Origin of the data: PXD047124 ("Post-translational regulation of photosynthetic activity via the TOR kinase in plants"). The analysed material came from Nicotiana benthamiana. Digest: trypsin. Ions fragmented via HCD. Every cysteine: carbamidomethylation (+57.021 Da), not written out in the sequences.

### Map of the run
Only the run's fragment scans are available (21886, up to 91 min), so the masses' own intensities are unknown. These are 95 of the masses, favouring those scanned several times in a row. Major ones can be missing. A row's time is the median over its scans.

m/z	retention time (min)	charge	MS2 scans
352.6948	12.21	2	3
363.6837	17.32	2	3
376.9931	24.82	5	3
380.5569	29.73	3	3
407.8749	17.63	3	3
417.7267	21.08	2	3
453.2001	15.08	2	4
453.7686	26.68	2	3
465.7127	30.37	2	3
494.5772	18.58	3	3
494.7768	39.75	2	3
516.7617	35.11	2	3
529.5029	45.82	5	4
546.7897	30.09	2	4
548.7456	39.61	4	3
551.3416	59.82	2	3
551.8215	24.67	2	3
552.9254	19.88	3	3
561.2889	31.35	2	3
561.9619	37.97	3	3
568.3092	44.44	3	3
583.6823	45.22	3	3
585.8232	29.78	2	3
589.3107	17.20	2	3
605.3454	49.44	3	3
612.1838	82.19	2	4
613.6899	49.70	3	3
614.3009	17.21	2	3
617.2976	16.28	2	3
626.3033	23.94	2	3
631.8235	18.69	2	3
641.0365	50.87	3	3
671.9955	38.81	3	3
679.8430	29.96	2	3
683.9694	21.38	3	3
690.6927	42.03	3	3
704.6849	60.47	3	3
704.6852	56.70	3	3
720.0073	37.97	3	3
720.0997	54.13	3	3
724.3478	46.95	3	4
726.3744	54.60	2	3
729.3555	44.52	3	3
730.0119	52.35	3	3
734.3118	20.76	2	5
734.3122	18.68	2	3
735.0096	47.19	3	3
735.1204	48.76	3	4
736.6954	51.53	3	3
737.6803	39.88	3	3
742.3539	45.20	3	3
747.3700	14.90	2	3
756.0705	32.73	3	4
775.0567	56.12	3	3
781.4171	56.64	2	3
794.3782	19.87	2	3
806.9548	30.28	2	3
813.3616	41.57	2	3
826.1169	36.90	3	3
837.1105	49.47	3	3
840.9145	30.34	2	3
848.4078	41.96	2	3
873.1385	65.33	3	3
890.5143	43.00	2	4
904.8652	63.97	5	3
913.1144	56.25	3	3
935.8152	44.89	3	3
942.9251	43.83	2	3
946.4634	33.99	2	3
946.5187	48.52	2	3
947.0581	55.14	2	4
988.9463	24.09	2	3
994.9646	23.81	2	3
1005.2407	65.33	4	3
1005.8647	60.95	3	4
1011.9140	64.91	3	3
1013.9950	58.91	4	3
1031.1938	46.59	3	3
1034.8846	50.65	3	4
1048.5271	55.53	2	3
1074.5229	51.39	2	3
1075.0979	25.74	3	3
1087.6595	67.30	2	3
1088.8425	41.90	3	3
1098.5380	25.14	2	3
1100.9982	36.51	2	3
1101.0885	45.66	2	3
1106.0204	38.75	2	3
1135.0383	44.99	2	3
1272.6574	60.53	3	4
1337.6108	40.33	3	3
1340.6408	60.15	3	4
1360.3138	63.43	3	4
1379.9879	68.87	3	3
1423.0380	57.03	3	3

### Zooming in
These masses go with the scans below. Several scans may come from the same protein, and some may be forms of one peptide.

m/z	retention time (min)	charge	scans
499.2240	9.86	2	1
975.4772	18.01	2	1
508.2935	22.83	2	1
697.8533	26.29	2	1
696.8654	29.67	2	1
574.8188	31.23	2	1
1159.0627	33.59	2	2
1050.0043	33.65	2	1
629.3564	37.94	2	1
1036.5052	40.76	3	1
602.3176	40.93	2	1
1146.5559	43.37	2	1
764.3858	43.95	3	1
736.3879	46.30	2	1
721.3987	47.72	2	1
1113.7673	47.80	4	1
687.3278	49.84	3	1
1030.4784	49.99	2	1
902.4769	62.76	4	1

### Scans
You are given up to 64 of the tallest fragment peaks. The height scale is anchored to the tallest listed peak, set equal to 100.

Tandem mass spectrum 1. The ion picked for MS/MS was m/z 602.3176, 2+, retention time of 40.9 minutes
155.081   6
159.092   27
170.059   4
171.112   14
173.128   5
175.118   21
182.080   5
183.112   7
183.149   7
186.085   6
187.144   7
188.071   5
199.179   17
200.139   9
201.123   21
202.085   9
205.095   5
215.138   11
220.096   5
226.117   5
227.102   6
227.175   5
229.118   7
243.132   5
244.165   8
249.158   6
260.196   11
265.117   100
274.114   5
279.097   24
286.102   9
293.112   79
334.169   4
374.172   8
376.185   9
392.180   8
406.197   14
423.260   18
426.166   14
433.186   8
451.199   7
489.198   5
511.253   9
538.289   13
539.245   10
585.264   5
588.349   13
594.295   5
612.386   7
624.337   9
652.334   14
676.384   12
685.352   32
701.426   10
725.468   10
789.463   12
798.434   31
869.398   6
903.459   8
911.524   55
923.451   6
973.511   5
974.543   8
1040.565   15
Peak annotations: 260.20 is y2; 423.26 is y3; 538.29 is y4; 685.35 is y5; 798.43 is y6; 911.52 is y7; 1040.57 is y8; 293.11 is b2; 406.20 is b3; 265.12 is a2; 199.18 is LL-CO internal; 215.14 is EL-CO internal; 227.18 is LL internal; 243.13 is EL internal; 279.10 is DY internal; 376.19 is LFD internal; 392.18 is DYI internal; 426.17 is FDY internal
Peptide candidates: {"YELLFDYIK": "99%"}

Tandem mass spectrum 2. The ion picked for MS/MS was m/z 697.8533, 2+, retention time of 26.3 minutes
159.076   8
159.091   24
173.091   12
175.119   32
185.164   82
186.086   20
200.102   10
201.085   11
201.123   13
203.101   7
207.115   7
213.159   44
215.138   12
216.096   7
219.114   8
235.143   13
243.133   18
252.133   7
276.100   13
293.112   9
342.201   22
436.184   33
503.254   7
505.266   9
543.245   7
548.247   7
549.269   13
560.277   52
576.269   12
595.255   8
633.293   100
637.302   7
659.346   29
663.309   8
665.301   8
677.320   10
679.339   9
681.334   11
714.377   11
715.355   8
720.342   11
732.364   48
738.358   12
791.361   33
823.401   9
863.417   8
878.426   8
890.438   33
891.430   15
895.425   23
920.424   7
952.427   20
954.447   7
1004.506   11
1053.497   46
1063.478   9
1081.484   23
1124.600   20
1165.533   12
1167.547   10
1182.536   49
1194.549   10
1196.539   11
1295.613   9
Peak annotations: 436.18 is y3; 549.27 is y4; 677.32 is y5; 791.36 is y6; 890.44 is y7; 1053.50 is y8; 1182.54 is y9; 1295.61 is y10; 213.16 is b2; 342.20 is b3; 505.27 is b4; 1165.53 is y9-NH3; 185.16 is a2
Peptide candidates: {"VLEYVNQLCEK": "75%", "VIEYVNQLCEK": "25%"}
These differ only by I and L, which have the same mass.

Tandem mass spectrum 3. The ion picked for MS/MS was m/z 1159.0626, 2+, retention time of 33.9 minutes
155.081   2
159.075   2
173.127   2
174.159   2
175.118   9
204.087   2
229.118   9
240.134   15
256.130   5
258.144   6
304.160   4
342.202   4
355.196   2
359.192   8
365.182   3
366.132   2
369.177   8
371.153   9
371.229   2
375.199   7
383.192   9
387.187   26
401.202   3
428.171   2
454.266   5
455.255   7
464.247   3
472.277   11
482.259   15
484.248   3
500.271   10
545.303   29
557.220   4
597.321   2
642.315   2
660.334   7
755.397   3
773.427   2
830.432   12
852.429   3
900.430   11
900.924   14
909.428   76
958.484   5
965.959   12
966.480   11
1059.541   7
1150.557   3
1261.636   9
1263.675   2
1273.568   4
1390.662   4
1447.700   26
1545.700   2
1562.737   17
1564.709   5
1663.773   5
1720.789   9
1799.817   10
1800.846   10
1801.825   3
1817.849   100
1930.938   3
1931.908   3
Peak annotations: 175.12 is y1; 304.16 is y2; 375.20 is y3; 545.30 is y5; 660.33 is y6; 773.43 is y7; 830.43 is y8; 958.48 is y9; 1059.54 is y10; 1261.64 is y12; 1390.66 is y13; 1447.70 is y14; 1562.74 is y15; 1663.77 is y16; 1720.79 is y17; 1817.85 is y18; 909.43 is y18^2; 1930.94 is y19; 965.96 is y19^2; 159.08 is b2; 258.14 is b3; 387.19 is b4; 500.27 is b5; 597.32 is b6; 755.40 is b8; 642.32 is y6-H2O; 1545.70 is y15-NH3; 1799.82 is y18-H2O; 1800.85 is y18-NH3; 900.43 is y18-H2O^2; 900.92 is y18-NH3^2; 240.13 is b3-H2O; 369.18 is b4-H2O; 482.26 is b5-H2O; 359.19 is a4; 472.28 is a5; 1150.56 is precursor-NH3^2; 155.08 is PG internal; 229.12 is VE internal; 256.13 is PGT internal; 342.20 is VEL internal; 371.15 is PGTD internal; 557.22 is PGTDGE internal
Peptide candidates: {"GTVELPGTDGETTTQGLDGLAER": "99%"}

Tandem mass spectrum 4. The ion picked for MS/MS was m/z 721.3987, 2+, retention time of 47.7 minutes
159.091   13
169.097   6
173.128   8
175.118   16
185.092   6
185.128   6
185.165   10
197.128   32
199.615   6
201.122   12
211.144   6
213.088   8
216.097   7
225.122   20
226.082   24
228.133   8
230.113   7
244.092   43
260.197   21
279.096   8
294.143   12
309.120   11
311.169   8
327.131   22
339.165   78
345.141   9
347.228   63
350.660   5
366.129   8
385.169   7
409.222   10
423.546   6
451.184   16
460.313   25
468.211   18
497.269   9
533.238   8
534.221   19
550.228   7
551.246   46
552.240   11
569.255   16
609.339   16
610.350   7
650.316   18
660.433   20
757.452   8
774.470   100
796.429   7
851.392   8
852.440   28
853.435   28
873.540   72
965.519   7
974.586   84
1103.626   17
Peak annotations: 260.20 is y2; 347.23 is y3; 460.31 is y4; 660.43 is y6; 774.47 is y7; 873.54 is y8; 974.59 is y9; 1103.63 is y10; 609.34 is y11^2; 225.12 is b2; 339.17 is b3; 468.21 is b4; 569.26 is b5; 451.18 is b4-NH3; 551.25 is b5-H2O; 650.32 is b6-H2O; 851.39 is b8-H2O; 197.13 is a2; 311.17 is a3; 173.13 is TV-CO internal; 201.12 is TV internal; 216.10 is NE-CO internal; 226.08 is NE-H2O internal; 228.13 is LN internal; 244.09 is NE internal; 327.13 is NET-H2O internal; 345.14 is NET internal
Peptide candidates: {"[Gln->pyro-Glu]-QLNETVNSLLSLK": "99%"}

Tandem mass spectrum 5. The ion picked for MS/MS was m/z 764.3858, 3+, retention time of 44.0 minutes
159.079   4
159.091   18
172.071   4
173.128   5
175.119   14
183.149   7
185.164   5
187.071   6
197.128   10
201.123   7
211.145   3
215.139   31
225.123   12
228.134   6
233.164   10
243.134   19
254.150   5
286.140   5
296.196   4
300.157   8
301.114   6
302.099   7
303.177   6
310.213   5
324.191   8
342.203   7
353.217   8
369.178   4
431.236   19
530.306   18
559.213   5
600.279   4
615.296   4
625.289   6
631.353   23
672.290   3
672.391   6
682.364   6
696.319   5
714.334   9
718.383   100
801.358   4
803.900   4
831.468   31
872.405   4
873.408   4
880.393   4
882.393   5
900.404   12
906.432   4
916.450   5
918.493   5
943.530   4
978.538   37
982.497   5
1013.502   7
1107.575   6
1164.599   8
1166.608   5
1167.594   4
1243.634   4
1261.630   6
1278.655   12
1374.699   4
Peak annotations: 175.12 is y1; 303.18 is y2; 431.24 is y3; 530.31 is y4; 631.35 is y5; 718.38 is y6; 831.47 is y7; 978.54 is y8; 1107.58 is y9; 1164.60 is y10; 1278.66 is y11; 243.13 is b2; 342.20 is b3; 714.33 is b7; 900.40 is b8; 1013.50 is b9; 1261.63 is y11-NH3; 1374.70 is y12-NH3; 225.12 is b2-H2O; 324.19 is b3-H2O; 625.29 is b6-H2O; 696.32 is b7-H2O; 882.39 is b8-H2O; 215.14 is a2; 172.07 is NG internal; 173.13 is IS-CO internal; 187.07 is AD internal; 201.12 is IS internal; 228.13 is LN internal; 286.14 is VAD internal; 301.11 is NGE internal; 302.10 is ADD internal; 159.09 is W immonium
Peptide candidates: {"ELVADDAWLNGEFISTVQQR": "90%"}

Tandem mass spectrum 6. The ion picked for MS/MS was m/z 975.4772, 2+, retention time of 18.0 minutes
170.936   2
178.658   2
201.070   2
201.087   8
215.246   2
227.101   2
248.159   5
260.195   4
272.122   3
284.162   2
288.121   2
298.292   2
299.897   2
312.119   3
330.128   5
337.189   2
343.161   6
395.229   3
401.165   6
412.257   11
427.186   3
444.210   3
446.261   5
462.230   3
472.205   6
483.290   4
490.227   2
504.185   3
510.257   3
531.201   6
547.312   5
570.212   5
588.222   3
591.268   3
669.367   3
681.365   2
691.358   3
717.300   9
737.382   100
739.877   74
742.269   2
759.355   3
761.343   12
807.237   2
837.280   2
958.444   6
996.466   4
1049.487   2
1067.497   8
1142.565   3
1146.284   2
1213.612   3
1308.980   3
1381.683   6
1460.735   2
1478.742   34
Peak annotations: 412.26 is y4; 483.29 is y5; 1142.57 is y12; 1213.61 is y13; 1381.68 is y15; 691.36 is y15^2; 1478.74 is y16; 739.88 is y16^2; 201.09 is b2; 330.13 is b3; 401.17 is b4; 472.21 is b5; 395.23 is y4-NH3; 1460.74 is y16-H2O; 312.12 is b3-H2O; 444.21 is a5; 272.12 is EAA internal; 337.19 is AAPP internal
Peptide candidates: {"AEEAAPPAATATAEGEAPPAK": "99%"}

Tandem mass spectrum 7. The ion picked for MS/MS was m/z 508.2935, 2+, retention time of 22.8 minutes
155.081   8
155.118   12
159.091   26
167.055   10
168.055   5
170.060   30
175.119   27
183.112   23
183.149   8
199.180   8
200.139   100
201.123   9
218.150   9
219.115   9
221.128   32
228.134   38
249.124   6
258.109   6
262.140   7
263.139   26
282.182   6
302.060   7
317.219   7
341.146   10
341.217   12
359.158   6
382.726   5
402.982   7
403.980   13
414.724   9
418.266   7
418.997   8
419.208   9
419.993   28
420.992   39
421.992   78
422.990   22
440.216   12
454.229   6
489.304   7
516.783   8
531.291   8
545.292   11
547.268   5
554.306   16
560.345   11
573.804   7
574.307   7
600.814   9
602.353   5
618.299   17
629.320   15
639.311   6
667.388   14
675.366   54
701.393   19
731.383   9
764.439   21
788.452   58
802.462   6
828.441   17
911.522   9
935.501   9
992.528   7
Peak annotations: 218.15 is y2; 317.22 is y3; 418.27 is y4; 489.30 is y5; 560.35 is y6; 675.37 is y7; 788.45 is y8; 228.13 is b2; 341.22 is b3; 201.12 is y2-NH3; 200.14 is a2; 258.11 is DAA internal; 359.16 is DAAT internal
Peptide candidates: {"NLIDAATVAK": "99%"}
Probably co-isolated: WPLAQPM[Oxidation]R, charge 2, m/z 507.76; its peaks: 175.12 is y1; 419.21 is y3; 547.27 is y4; 618.30 is y5; 731.38 is y6; 828.44 is y7

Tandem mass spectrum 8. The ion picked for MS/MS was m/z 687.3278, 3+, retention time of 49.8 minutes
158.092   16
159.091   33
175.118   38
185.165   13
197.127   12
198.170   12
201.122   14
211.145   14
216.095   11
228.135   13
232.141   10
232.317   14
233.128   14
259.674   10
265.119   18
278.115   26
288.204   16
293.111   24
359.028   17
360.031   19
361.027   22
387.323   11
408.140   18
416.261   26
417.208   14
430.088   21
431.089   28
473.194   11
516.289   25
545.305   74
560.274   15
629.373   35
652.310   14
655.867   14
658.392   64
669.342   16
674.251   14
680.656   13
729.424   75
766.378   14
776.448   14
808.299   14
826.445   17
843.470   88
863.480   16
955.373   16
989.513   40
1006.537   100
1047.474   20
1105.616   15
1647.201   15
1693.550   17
Peak annotations: 175.12 is y1; 288.20 is y2; 416.26 is y3; 545.31 is y4; 658.39 is y5; 729.42 is y6; 843.47 is y7; 1006.54 is y8; 1105.62 is y9; 293.11 is b2; 408.14 is b3; 808.30 is b7; 955.37 is b8; 158.09 is y1-NH3; 826.45 is y7-NH3; 989.51 is y8-NH3; 265.12 is a2; 278.12 is YN internal
Peptide candidates: {"YEDEVDGFVYNALEQLR": "99%"}

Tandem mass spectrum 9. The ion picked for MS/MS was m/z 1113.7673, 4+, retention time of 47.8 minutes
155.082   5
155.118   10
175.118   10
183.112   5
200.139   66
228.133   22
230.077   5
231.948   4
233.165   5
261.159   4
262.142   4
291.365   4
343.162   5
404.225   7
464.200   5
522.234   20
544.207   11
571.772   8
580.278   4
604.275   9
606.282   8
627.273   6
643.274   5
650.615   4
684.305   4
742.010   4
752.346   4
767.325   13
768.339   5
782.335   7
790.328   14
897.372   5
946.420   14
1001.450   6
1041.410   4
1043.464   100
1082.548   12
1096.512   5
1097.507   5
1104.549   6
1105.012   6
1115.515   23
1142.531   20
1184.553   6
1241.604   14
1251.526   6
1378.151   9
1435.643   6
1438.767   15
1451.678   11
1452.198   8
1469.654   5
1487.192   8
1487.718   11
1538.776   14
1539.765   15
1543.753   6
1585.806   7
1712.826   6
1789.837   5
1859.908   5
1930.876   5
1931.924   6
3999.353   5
Peak annotations: -
Peptide candidates: unknown

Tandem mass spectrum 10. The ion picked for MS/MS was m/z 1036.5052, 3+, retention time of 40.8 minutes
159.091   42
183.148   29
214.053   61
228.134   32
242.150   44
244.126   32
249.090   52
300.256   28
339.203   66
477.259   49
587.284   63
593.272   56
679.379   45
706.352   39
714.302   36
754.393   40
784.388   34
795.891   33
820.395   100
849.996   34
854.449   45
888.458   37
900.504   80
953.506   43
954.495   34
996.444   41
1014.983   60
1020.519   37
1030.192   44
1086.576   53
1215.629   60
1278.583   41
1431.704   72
Peak annotations: 593.27 is y5; 706.35 is y6; 820.40 is y7; 1020.52 is y9; 249.09 is b2; 587.28 is b6; 854.45 is b9; 953.51 is b10; 244.13 is y2-NH3; 242.15 is AAV internal; 339.20 is PAAV internal
Peptide candidates: {"TM[Oxidation]PAAVPAVVFLSGGQSEEEATVNLNAM[Oxidation]NK": "90%"}

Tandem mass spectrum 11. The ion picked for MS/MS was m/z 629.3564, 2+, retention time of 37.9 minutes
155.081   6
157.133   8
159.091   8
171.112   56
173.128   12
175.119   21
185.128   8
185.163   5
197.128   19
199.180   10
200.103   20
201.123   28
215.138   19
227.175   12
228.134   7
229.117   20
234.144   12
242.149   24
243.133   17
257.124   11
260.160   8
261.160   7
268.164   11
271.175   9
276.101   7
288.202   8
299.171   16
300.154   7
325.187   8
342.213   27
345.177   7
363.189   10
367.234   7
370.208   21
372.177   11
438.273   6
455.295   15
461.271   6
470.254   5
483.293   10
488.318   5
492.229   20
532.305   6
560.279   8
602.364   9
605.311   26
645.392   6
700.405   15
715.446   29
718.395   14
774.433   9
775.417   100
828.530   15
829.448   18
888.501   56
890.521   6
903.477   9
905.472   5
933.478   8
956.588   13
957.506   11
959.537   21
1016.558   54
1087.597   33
Peak annotations: -
Peptide candidates: not identified

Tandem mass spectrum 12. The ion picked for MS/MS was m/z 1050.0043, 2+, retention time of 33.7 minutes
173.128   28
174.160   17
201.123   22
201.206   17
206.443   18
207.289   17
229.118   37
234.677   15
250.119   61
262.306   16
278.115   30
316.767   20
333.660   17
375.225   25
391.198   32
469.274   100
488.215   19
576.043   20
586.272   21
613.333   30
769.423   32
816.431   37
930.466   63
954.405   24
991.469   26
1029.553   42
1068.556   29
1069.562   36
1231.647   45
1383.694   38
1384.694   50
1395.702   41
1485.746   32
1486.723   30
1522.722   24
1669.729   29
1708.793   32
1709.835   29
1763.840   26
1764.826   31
Peak annotations: 469.27 is y4; 613.33 is y6; 769.42 is y8; 1068.56 is y11; 1231.65 is y12; 1708.79 is y16; 278.12 is b2; 391.20 is b3; 488.22 is b4-H2O; 250.12 is a2; 1069.56 is y11 iso1
Peptide candidates: {"NYLDAQYYGEIGVGSPPQK": "90%"}

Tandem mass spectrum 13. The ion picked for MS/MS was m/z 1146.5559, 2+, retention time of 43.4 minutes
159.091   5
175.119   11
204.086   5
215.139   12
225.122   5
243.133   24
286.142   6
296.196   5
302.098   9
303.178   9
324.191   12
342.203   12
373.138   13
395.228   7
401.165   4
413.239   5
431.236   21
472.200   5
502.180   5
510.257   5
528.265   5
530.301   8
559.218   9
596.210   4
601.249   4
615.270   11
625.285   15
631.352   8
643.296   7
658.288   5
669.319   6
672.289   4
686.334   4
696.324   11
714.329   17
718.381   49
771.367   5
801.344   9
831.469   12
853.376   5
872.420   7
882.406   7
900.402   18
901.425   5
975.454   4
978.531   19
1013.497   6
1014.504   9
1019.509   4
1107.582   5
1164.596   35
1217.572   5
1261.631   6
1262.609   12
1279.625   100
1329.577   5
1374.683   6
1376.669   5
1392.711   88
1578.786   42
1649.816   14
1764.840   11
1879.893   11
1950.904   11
Compared with scan 5, the neutral mass is about 0.96 Da heavier. Shared peaks include scan 5's y3, y4, y5, y6, y7, y8, y9 and y10. Moved by the same mass: scan 5's y11 to 1279.63.
Peak annotations: 175.12 is y1; 303.18 is y2; 431.24 is y3; 530.30 is y4; 631.35 is y5; 718.38 is y6; 831.47 is y7; 978.53 is y8; 1107.58 is y9; 1164.60 is y10; 1279.63 is y11; 1392.71 is y12; 1578.79 is y13; 1649.82 is y14; 1764.84 is y15; 1879.89 is y16; 1950.90 is y17; 243.13 is b2; 342.20 is b3; 413.24 is b4; 528.27 is b5; 643.30 is b6; 714.33 is b7; 900.40 is b8; 1013.50 is b9; 1261.63 is y11-H2O; 1262.61 is y11-NH3; 1374.68 is y12-H2O; 225.12 is b2-H2O; 324.19 is b3-H2O; 395.23 is b4-H2O; 510.26 is b5-H2O; 625.29 is b6-H2O; 696.32 is b7-H2O; 882.41 is b8-H2O; 215.14 is a2; 686.33 is a7; 302.10 is ADD internal; 373.14 is ADDA internal; 401.17 is VADD internal; 159.09 is W immonium
Peptide candidates: {"ELVADDAWLN[Deamidated]GEFISTVQQR": "99%"}

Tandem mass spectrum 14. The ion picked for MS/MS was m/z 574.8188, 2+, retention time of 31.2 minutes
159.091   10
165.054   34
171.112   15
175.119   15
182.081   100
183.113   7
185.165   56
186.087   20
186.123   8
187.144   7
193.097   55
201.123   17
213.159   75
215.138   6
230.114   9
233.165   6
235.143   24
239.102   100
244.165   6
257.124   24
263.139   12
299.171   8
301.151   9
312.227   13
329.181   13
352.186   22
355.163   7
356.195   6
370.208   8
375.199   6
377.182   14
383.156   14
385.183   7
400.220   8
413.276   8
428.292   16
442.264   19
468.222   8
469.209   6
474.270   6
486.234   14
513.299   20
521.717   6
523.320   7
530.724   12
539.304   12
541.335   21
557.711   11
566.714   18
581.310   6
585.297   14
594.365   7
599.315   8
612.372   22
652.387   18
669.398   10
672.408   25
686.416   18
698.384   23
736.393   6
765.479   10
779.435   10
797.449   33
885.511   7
Peak annotations: 182.08 is y1; 239.10 is y2; 352.19 is y3; 213.16 is b2; 312.23 is b3; 413.28 is b4; 541.34 is b6; 612.37 is b7; 669.40 is b8; 797.45 is b9; 523.32 is b6-H2O; 594.37 is b7-H2O; 779.44 is b9-H2O; 185.17 is a2; 171.11 is IG internal; 183.11 is VT-H2O internal; 186.09 is GQ internal; 201.12 is VT internal; 230.11 is TGA internal; 257.12 is AGQ internal; 299.17 is GQI internal; 301.15 is TGAA internal; 329.18 is VTGA internal; 356.20 is GQIG internal; 370.21 is AGQI internal
Peptide candidates: {"VLVTGAAGQIGY": "99%"}

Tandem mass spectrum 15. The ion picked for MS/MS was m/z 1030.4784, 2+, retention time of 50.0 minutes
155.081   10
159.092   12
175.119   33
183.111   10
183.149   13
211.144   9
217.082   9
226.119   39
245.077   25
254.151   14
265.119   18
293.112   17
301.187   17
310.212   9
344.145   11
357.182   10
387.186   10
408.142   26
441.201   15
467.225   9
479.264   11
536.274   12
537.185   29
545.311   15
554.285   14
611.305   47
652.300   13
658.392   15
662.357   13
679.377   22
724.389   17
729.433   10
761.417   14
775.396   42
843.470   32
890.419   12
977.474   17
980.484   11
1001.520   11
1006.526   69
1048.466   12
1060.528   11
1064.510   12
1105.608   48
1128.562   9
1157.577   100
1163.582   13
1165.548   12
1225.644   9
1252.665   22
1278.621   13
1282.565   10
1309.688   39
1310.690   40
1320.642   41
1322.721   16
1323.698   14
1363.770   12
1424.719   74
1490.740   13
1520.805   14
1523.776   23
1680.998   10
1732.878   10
Same neutral mass as scan 8, at another charge and at about the same time. The peaks in common include that scan's b3, y1, y4, y5, y6, y7, y8 and y9.
Peak annotations: 175.12 is y1; 545.31 is y4; 658.39 is y5; 729.43 is y6; 843.47 is y7; 1006.53 is y8; 1105.61 is y9; 1252.67 is y10; 1309.69 is y11; 1424.72 is y12; 1523.78 is y13; 293.11 is b2; 408.14 is b3; 537.19 is b4; 265.12 is a2; 344.15 is DEV internal; 1310.69 is y11 iso1
Peptide candidates: {"YEDEVDGFVYNALEQLR": "90%"}

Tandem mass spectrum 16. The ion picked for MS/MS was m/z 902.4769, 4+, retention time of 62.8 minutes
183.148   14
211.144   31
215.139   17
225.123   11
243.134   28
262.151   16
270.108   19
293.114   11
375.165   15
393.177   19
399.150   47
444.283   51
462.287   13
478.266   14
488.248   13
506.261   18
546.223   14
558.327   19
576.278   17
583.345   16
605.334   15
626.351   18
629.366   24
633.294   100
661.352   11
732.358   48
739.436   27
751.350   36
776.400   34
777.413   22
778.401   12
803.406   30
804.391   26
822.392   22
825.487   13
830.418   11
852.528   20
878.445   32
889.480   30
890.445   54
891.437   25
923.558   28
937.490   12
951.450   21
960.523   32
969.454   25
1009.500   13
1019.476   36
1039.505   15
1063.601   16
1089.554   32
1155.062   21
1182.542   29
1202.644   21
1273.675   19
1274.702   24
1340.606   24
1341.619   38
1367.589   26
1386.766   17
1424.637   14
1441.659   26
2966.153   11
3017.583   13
Peak annotations: 444.28 is y4; 558.33 is y5; 629.37 is y6; 776.40 is y7; 889.48 is y8; 960.52 is y9; 1089.55 is y10; 1202.64 is y11; 1273.68 is y12; 1386.77 is y13; 243.13 is b2; 822.39 is b7; 969.45 is b8; 1367.59 is b12; 825.49 is y8-CH4SO; 225.12 is b2-H2O; 804.39 is b7-H2O; 951.45 is b8-H2O; 215.14 is a2; 270.11 is PGD internal; 399.15 is PGDE internal
Peptide candidates: {"ELLSSYEFPGDEIPIISGSALLALEALM[Oxidation]ANPSIK as its M+2 isotope": "90%"}

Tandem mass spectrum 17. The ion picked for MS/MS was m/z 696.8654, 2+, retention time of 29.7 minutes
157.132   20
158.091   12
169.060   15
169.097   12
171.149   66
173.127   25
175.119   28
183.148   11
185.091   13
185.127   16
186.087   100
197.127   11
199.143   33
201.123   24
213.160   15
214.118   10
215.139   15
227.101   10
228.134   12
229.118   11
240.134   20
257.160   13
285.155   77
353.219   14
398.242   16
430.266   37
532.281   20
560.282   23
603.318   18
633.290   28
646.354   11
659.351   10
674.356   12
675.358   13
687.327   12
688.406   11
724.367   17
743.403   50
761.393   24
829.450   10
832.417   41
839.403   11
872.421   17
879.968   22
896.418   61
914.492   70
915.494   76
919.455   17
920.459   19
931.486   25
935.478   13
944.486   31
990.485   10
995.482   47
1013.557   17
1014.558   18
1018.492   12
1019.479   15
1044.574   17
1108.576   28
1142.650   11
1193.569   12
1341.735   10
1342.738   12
Peak annotations: 430.27 is y4; 724.37 is y6; 839.40 is y7; 896.42 is y8; 995.48 is y9; 1108.58 is y10; 186.09 is b2; 285.16 is b3; 398.24 is b4; 560.28 is y5-NH3; 832.42 is y8-CH4SO; 931.49 is y9-CH4SO; 1044.57 is y10-CH4SO; 169.06 is b2-NH3; 158.09 is a2; 257.16 is a3
Peptide candidates: {"ANVLVGDFM[Oxidation]PSVK": "99%"}
Probably co-isolated: ALAGDKDEAFFSASAAAQASR, charge 3, m/z 695.34; its peaks: 175.12 is y1; 185.13 is b2; 532.28 is y5; 603.32 is y6; 674.36 is y7; 761.39 is y8; 919.46 is y10

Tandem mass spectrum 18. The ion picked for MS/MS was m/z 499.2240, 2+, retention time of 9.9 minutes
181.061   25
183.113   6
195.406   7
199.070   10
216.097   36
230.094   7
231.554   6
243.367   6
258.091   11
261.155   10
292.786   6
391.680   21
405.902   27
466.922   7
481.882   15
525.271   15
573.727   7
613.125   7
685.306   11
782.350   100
Peak annotations: 261.16 is y2; 525.27 is y4; 685.31 is y5; 782.35 is y6; 391.68 is y6^2; 216.10 is b2; 199.07 is b2-NH3; 230.09 is PC-CO internal; 258.09 is PC internal
Peptide candidates: {"SQPCTYNK": "99%"}

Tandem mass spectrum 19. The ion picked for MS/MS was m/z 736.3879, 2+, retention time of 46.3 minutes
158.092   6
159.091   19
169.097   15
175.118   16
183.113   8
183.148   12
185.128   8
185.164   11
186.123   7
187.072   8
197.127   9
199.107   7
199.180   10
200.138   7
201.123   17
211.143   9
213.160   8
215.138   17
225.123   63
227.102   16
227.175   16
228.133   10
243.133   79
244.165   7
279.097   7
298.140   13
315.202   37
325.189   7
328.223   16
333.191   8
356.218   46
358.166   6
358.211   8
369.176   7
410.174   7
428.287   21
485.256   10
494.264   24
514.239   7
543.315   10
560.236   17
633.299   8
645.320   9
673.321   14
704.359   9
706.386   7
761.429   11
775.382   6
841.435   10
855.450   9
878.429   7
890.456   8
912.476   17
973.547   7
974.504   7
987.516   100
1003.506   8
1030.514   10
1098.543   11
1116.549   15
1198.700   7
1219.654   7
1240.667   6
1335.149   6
Peak annotations: 315.20 is y3; 428.29 is y4; 543.32 is y5; 761.43 is y7; 890.46 is y8; 987.52 is y9; 494.26 is y9^2; 1116.55 is y10; 243.13 is b2; 356.22 is b3; 485.26 is b4; 200.14 is y2-H2O; 201.12 is y2-NH3; 1098.54 is y10-H2O; 225.12 is b2-H2O; 215.14 is a2; 328.22 is a3; 169.10 is PA internal; 183.15 is LP-CO internal; 199.11 is EP-CO internal; 199.18 is LL-CO internal; 211.14 is LP internal; 227.10 is EP internal; 227.18 is LL internal; 298.14 is PEA internal; 560.24 is PEAFD internal; 673.32 is PEAFDL internal
Peptide candidates: {"[Acetyl]-SLLEPEAFDLPAK": "99%"}

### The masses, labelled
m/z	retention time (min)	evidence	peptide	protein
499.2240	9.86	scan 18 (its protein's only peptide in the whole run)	SQPCTYNK	H(+)-exporting diphosphatase (A0A1S3YD88) (rests on one peptide)
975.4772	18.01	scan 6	AEEAAPPAATATAEGEAPPAK	PSAEB
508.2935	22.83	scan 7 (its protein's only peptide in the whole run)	NLIDAATVAK	Protein TIC 62, chloroplastic isoform X1 (A0A1U7YQE6) (rests on one peptide)
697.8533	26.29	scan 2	VLEYVNQLCEK (I or L uncertain)	Cyprosin-like (A0A1U7YFP5)
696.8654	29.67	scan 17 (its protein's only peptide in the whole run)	ANVLVGDFM[Oxidation]PSVK	Allene oxide synthase-like (A0A1U7Y426) (rests on one peptide)
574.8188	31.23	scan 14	VLVTGAAGQIGY	MD1
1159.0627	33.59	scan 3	GTVELPGTDGETTTQGLDGLAER	Fructose-bisphosphate aldolase (A0A1U7XHJ7) (or a close relative)
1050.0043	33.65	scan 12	NYLDAQYYGEIGVGSPPQK	Cyprosin-like (A0A1U7YFP5)
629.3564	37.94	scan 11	unlabelled	-
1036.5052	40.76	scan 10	TM[Oxidation]PAAVPAVVFLSGGQSEEEATVNLNAM[Oxidation]NK	Fructose-bisphosphate aldolase (A0A1U7XHJ7)
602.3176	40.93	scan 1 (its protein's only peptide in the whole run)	YELLFDYIK	Folylpolyglutamate synthase (A0A1S3Z5Y5) (rests on one peptide)
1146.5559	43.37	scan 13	ELVADDAWLN[Deamidated]GEFISTVQQR	MD1
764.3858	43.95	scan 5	ELVADDAWLNGEFISTVQQR	MD1
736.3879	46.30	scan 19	[Acetyl]-SLLEPEAFDLPAK	Calcium-transporting ATPase (A0A1U7YCU2)
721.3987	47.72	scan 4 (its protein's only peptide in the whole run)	[Gln->pyro-Glu]-QLNETVNSLLSLK	P5CS (rests on one peptide)
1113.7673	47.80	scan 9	unlabelled	-
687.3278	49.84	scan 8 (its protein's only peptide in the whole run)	YEDEVDGFVYNALEQLR	Reticulon-like protein (A0A1U7XBM3) (rests on one peptide)
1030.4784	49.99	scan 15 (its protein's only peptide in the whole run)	YEDEVDGFVYNALEQLR	Reticulon-like protein (A0A1U7XBM3) (rests on one peptide)
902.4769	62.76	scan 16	ELLSSYEFPGDEIPIISGSALLALEALM[Oxidation]ANPSIK as its M+2 isotope	TUFB

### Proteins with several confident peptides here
- Scans 2 and 12: 2 peptides of Cyprosin-like (LOC104247607, A0A1U7YFP5, Nicotiana sylvestris). These scans cover residues 77-95 and 403-413 of its 506 residues.
- Scans 3 and 10: 2 peptides of Fructose-bisphosphate aldolase (LOC104236811, A0A1U7XHJ7, Nicotiana sylvestris). These scans cover residues 107-129 and 254-283 of its 358 residues. 1 of the peptides could also come from a close relative.
- Scans 5, 13 and 14: 2 peptides of Malate dehydrogenase (MD1, Q9FSF0, Nicotiana tabacum). These scans cover residues 8-19 and 212-231 of its 332 residues.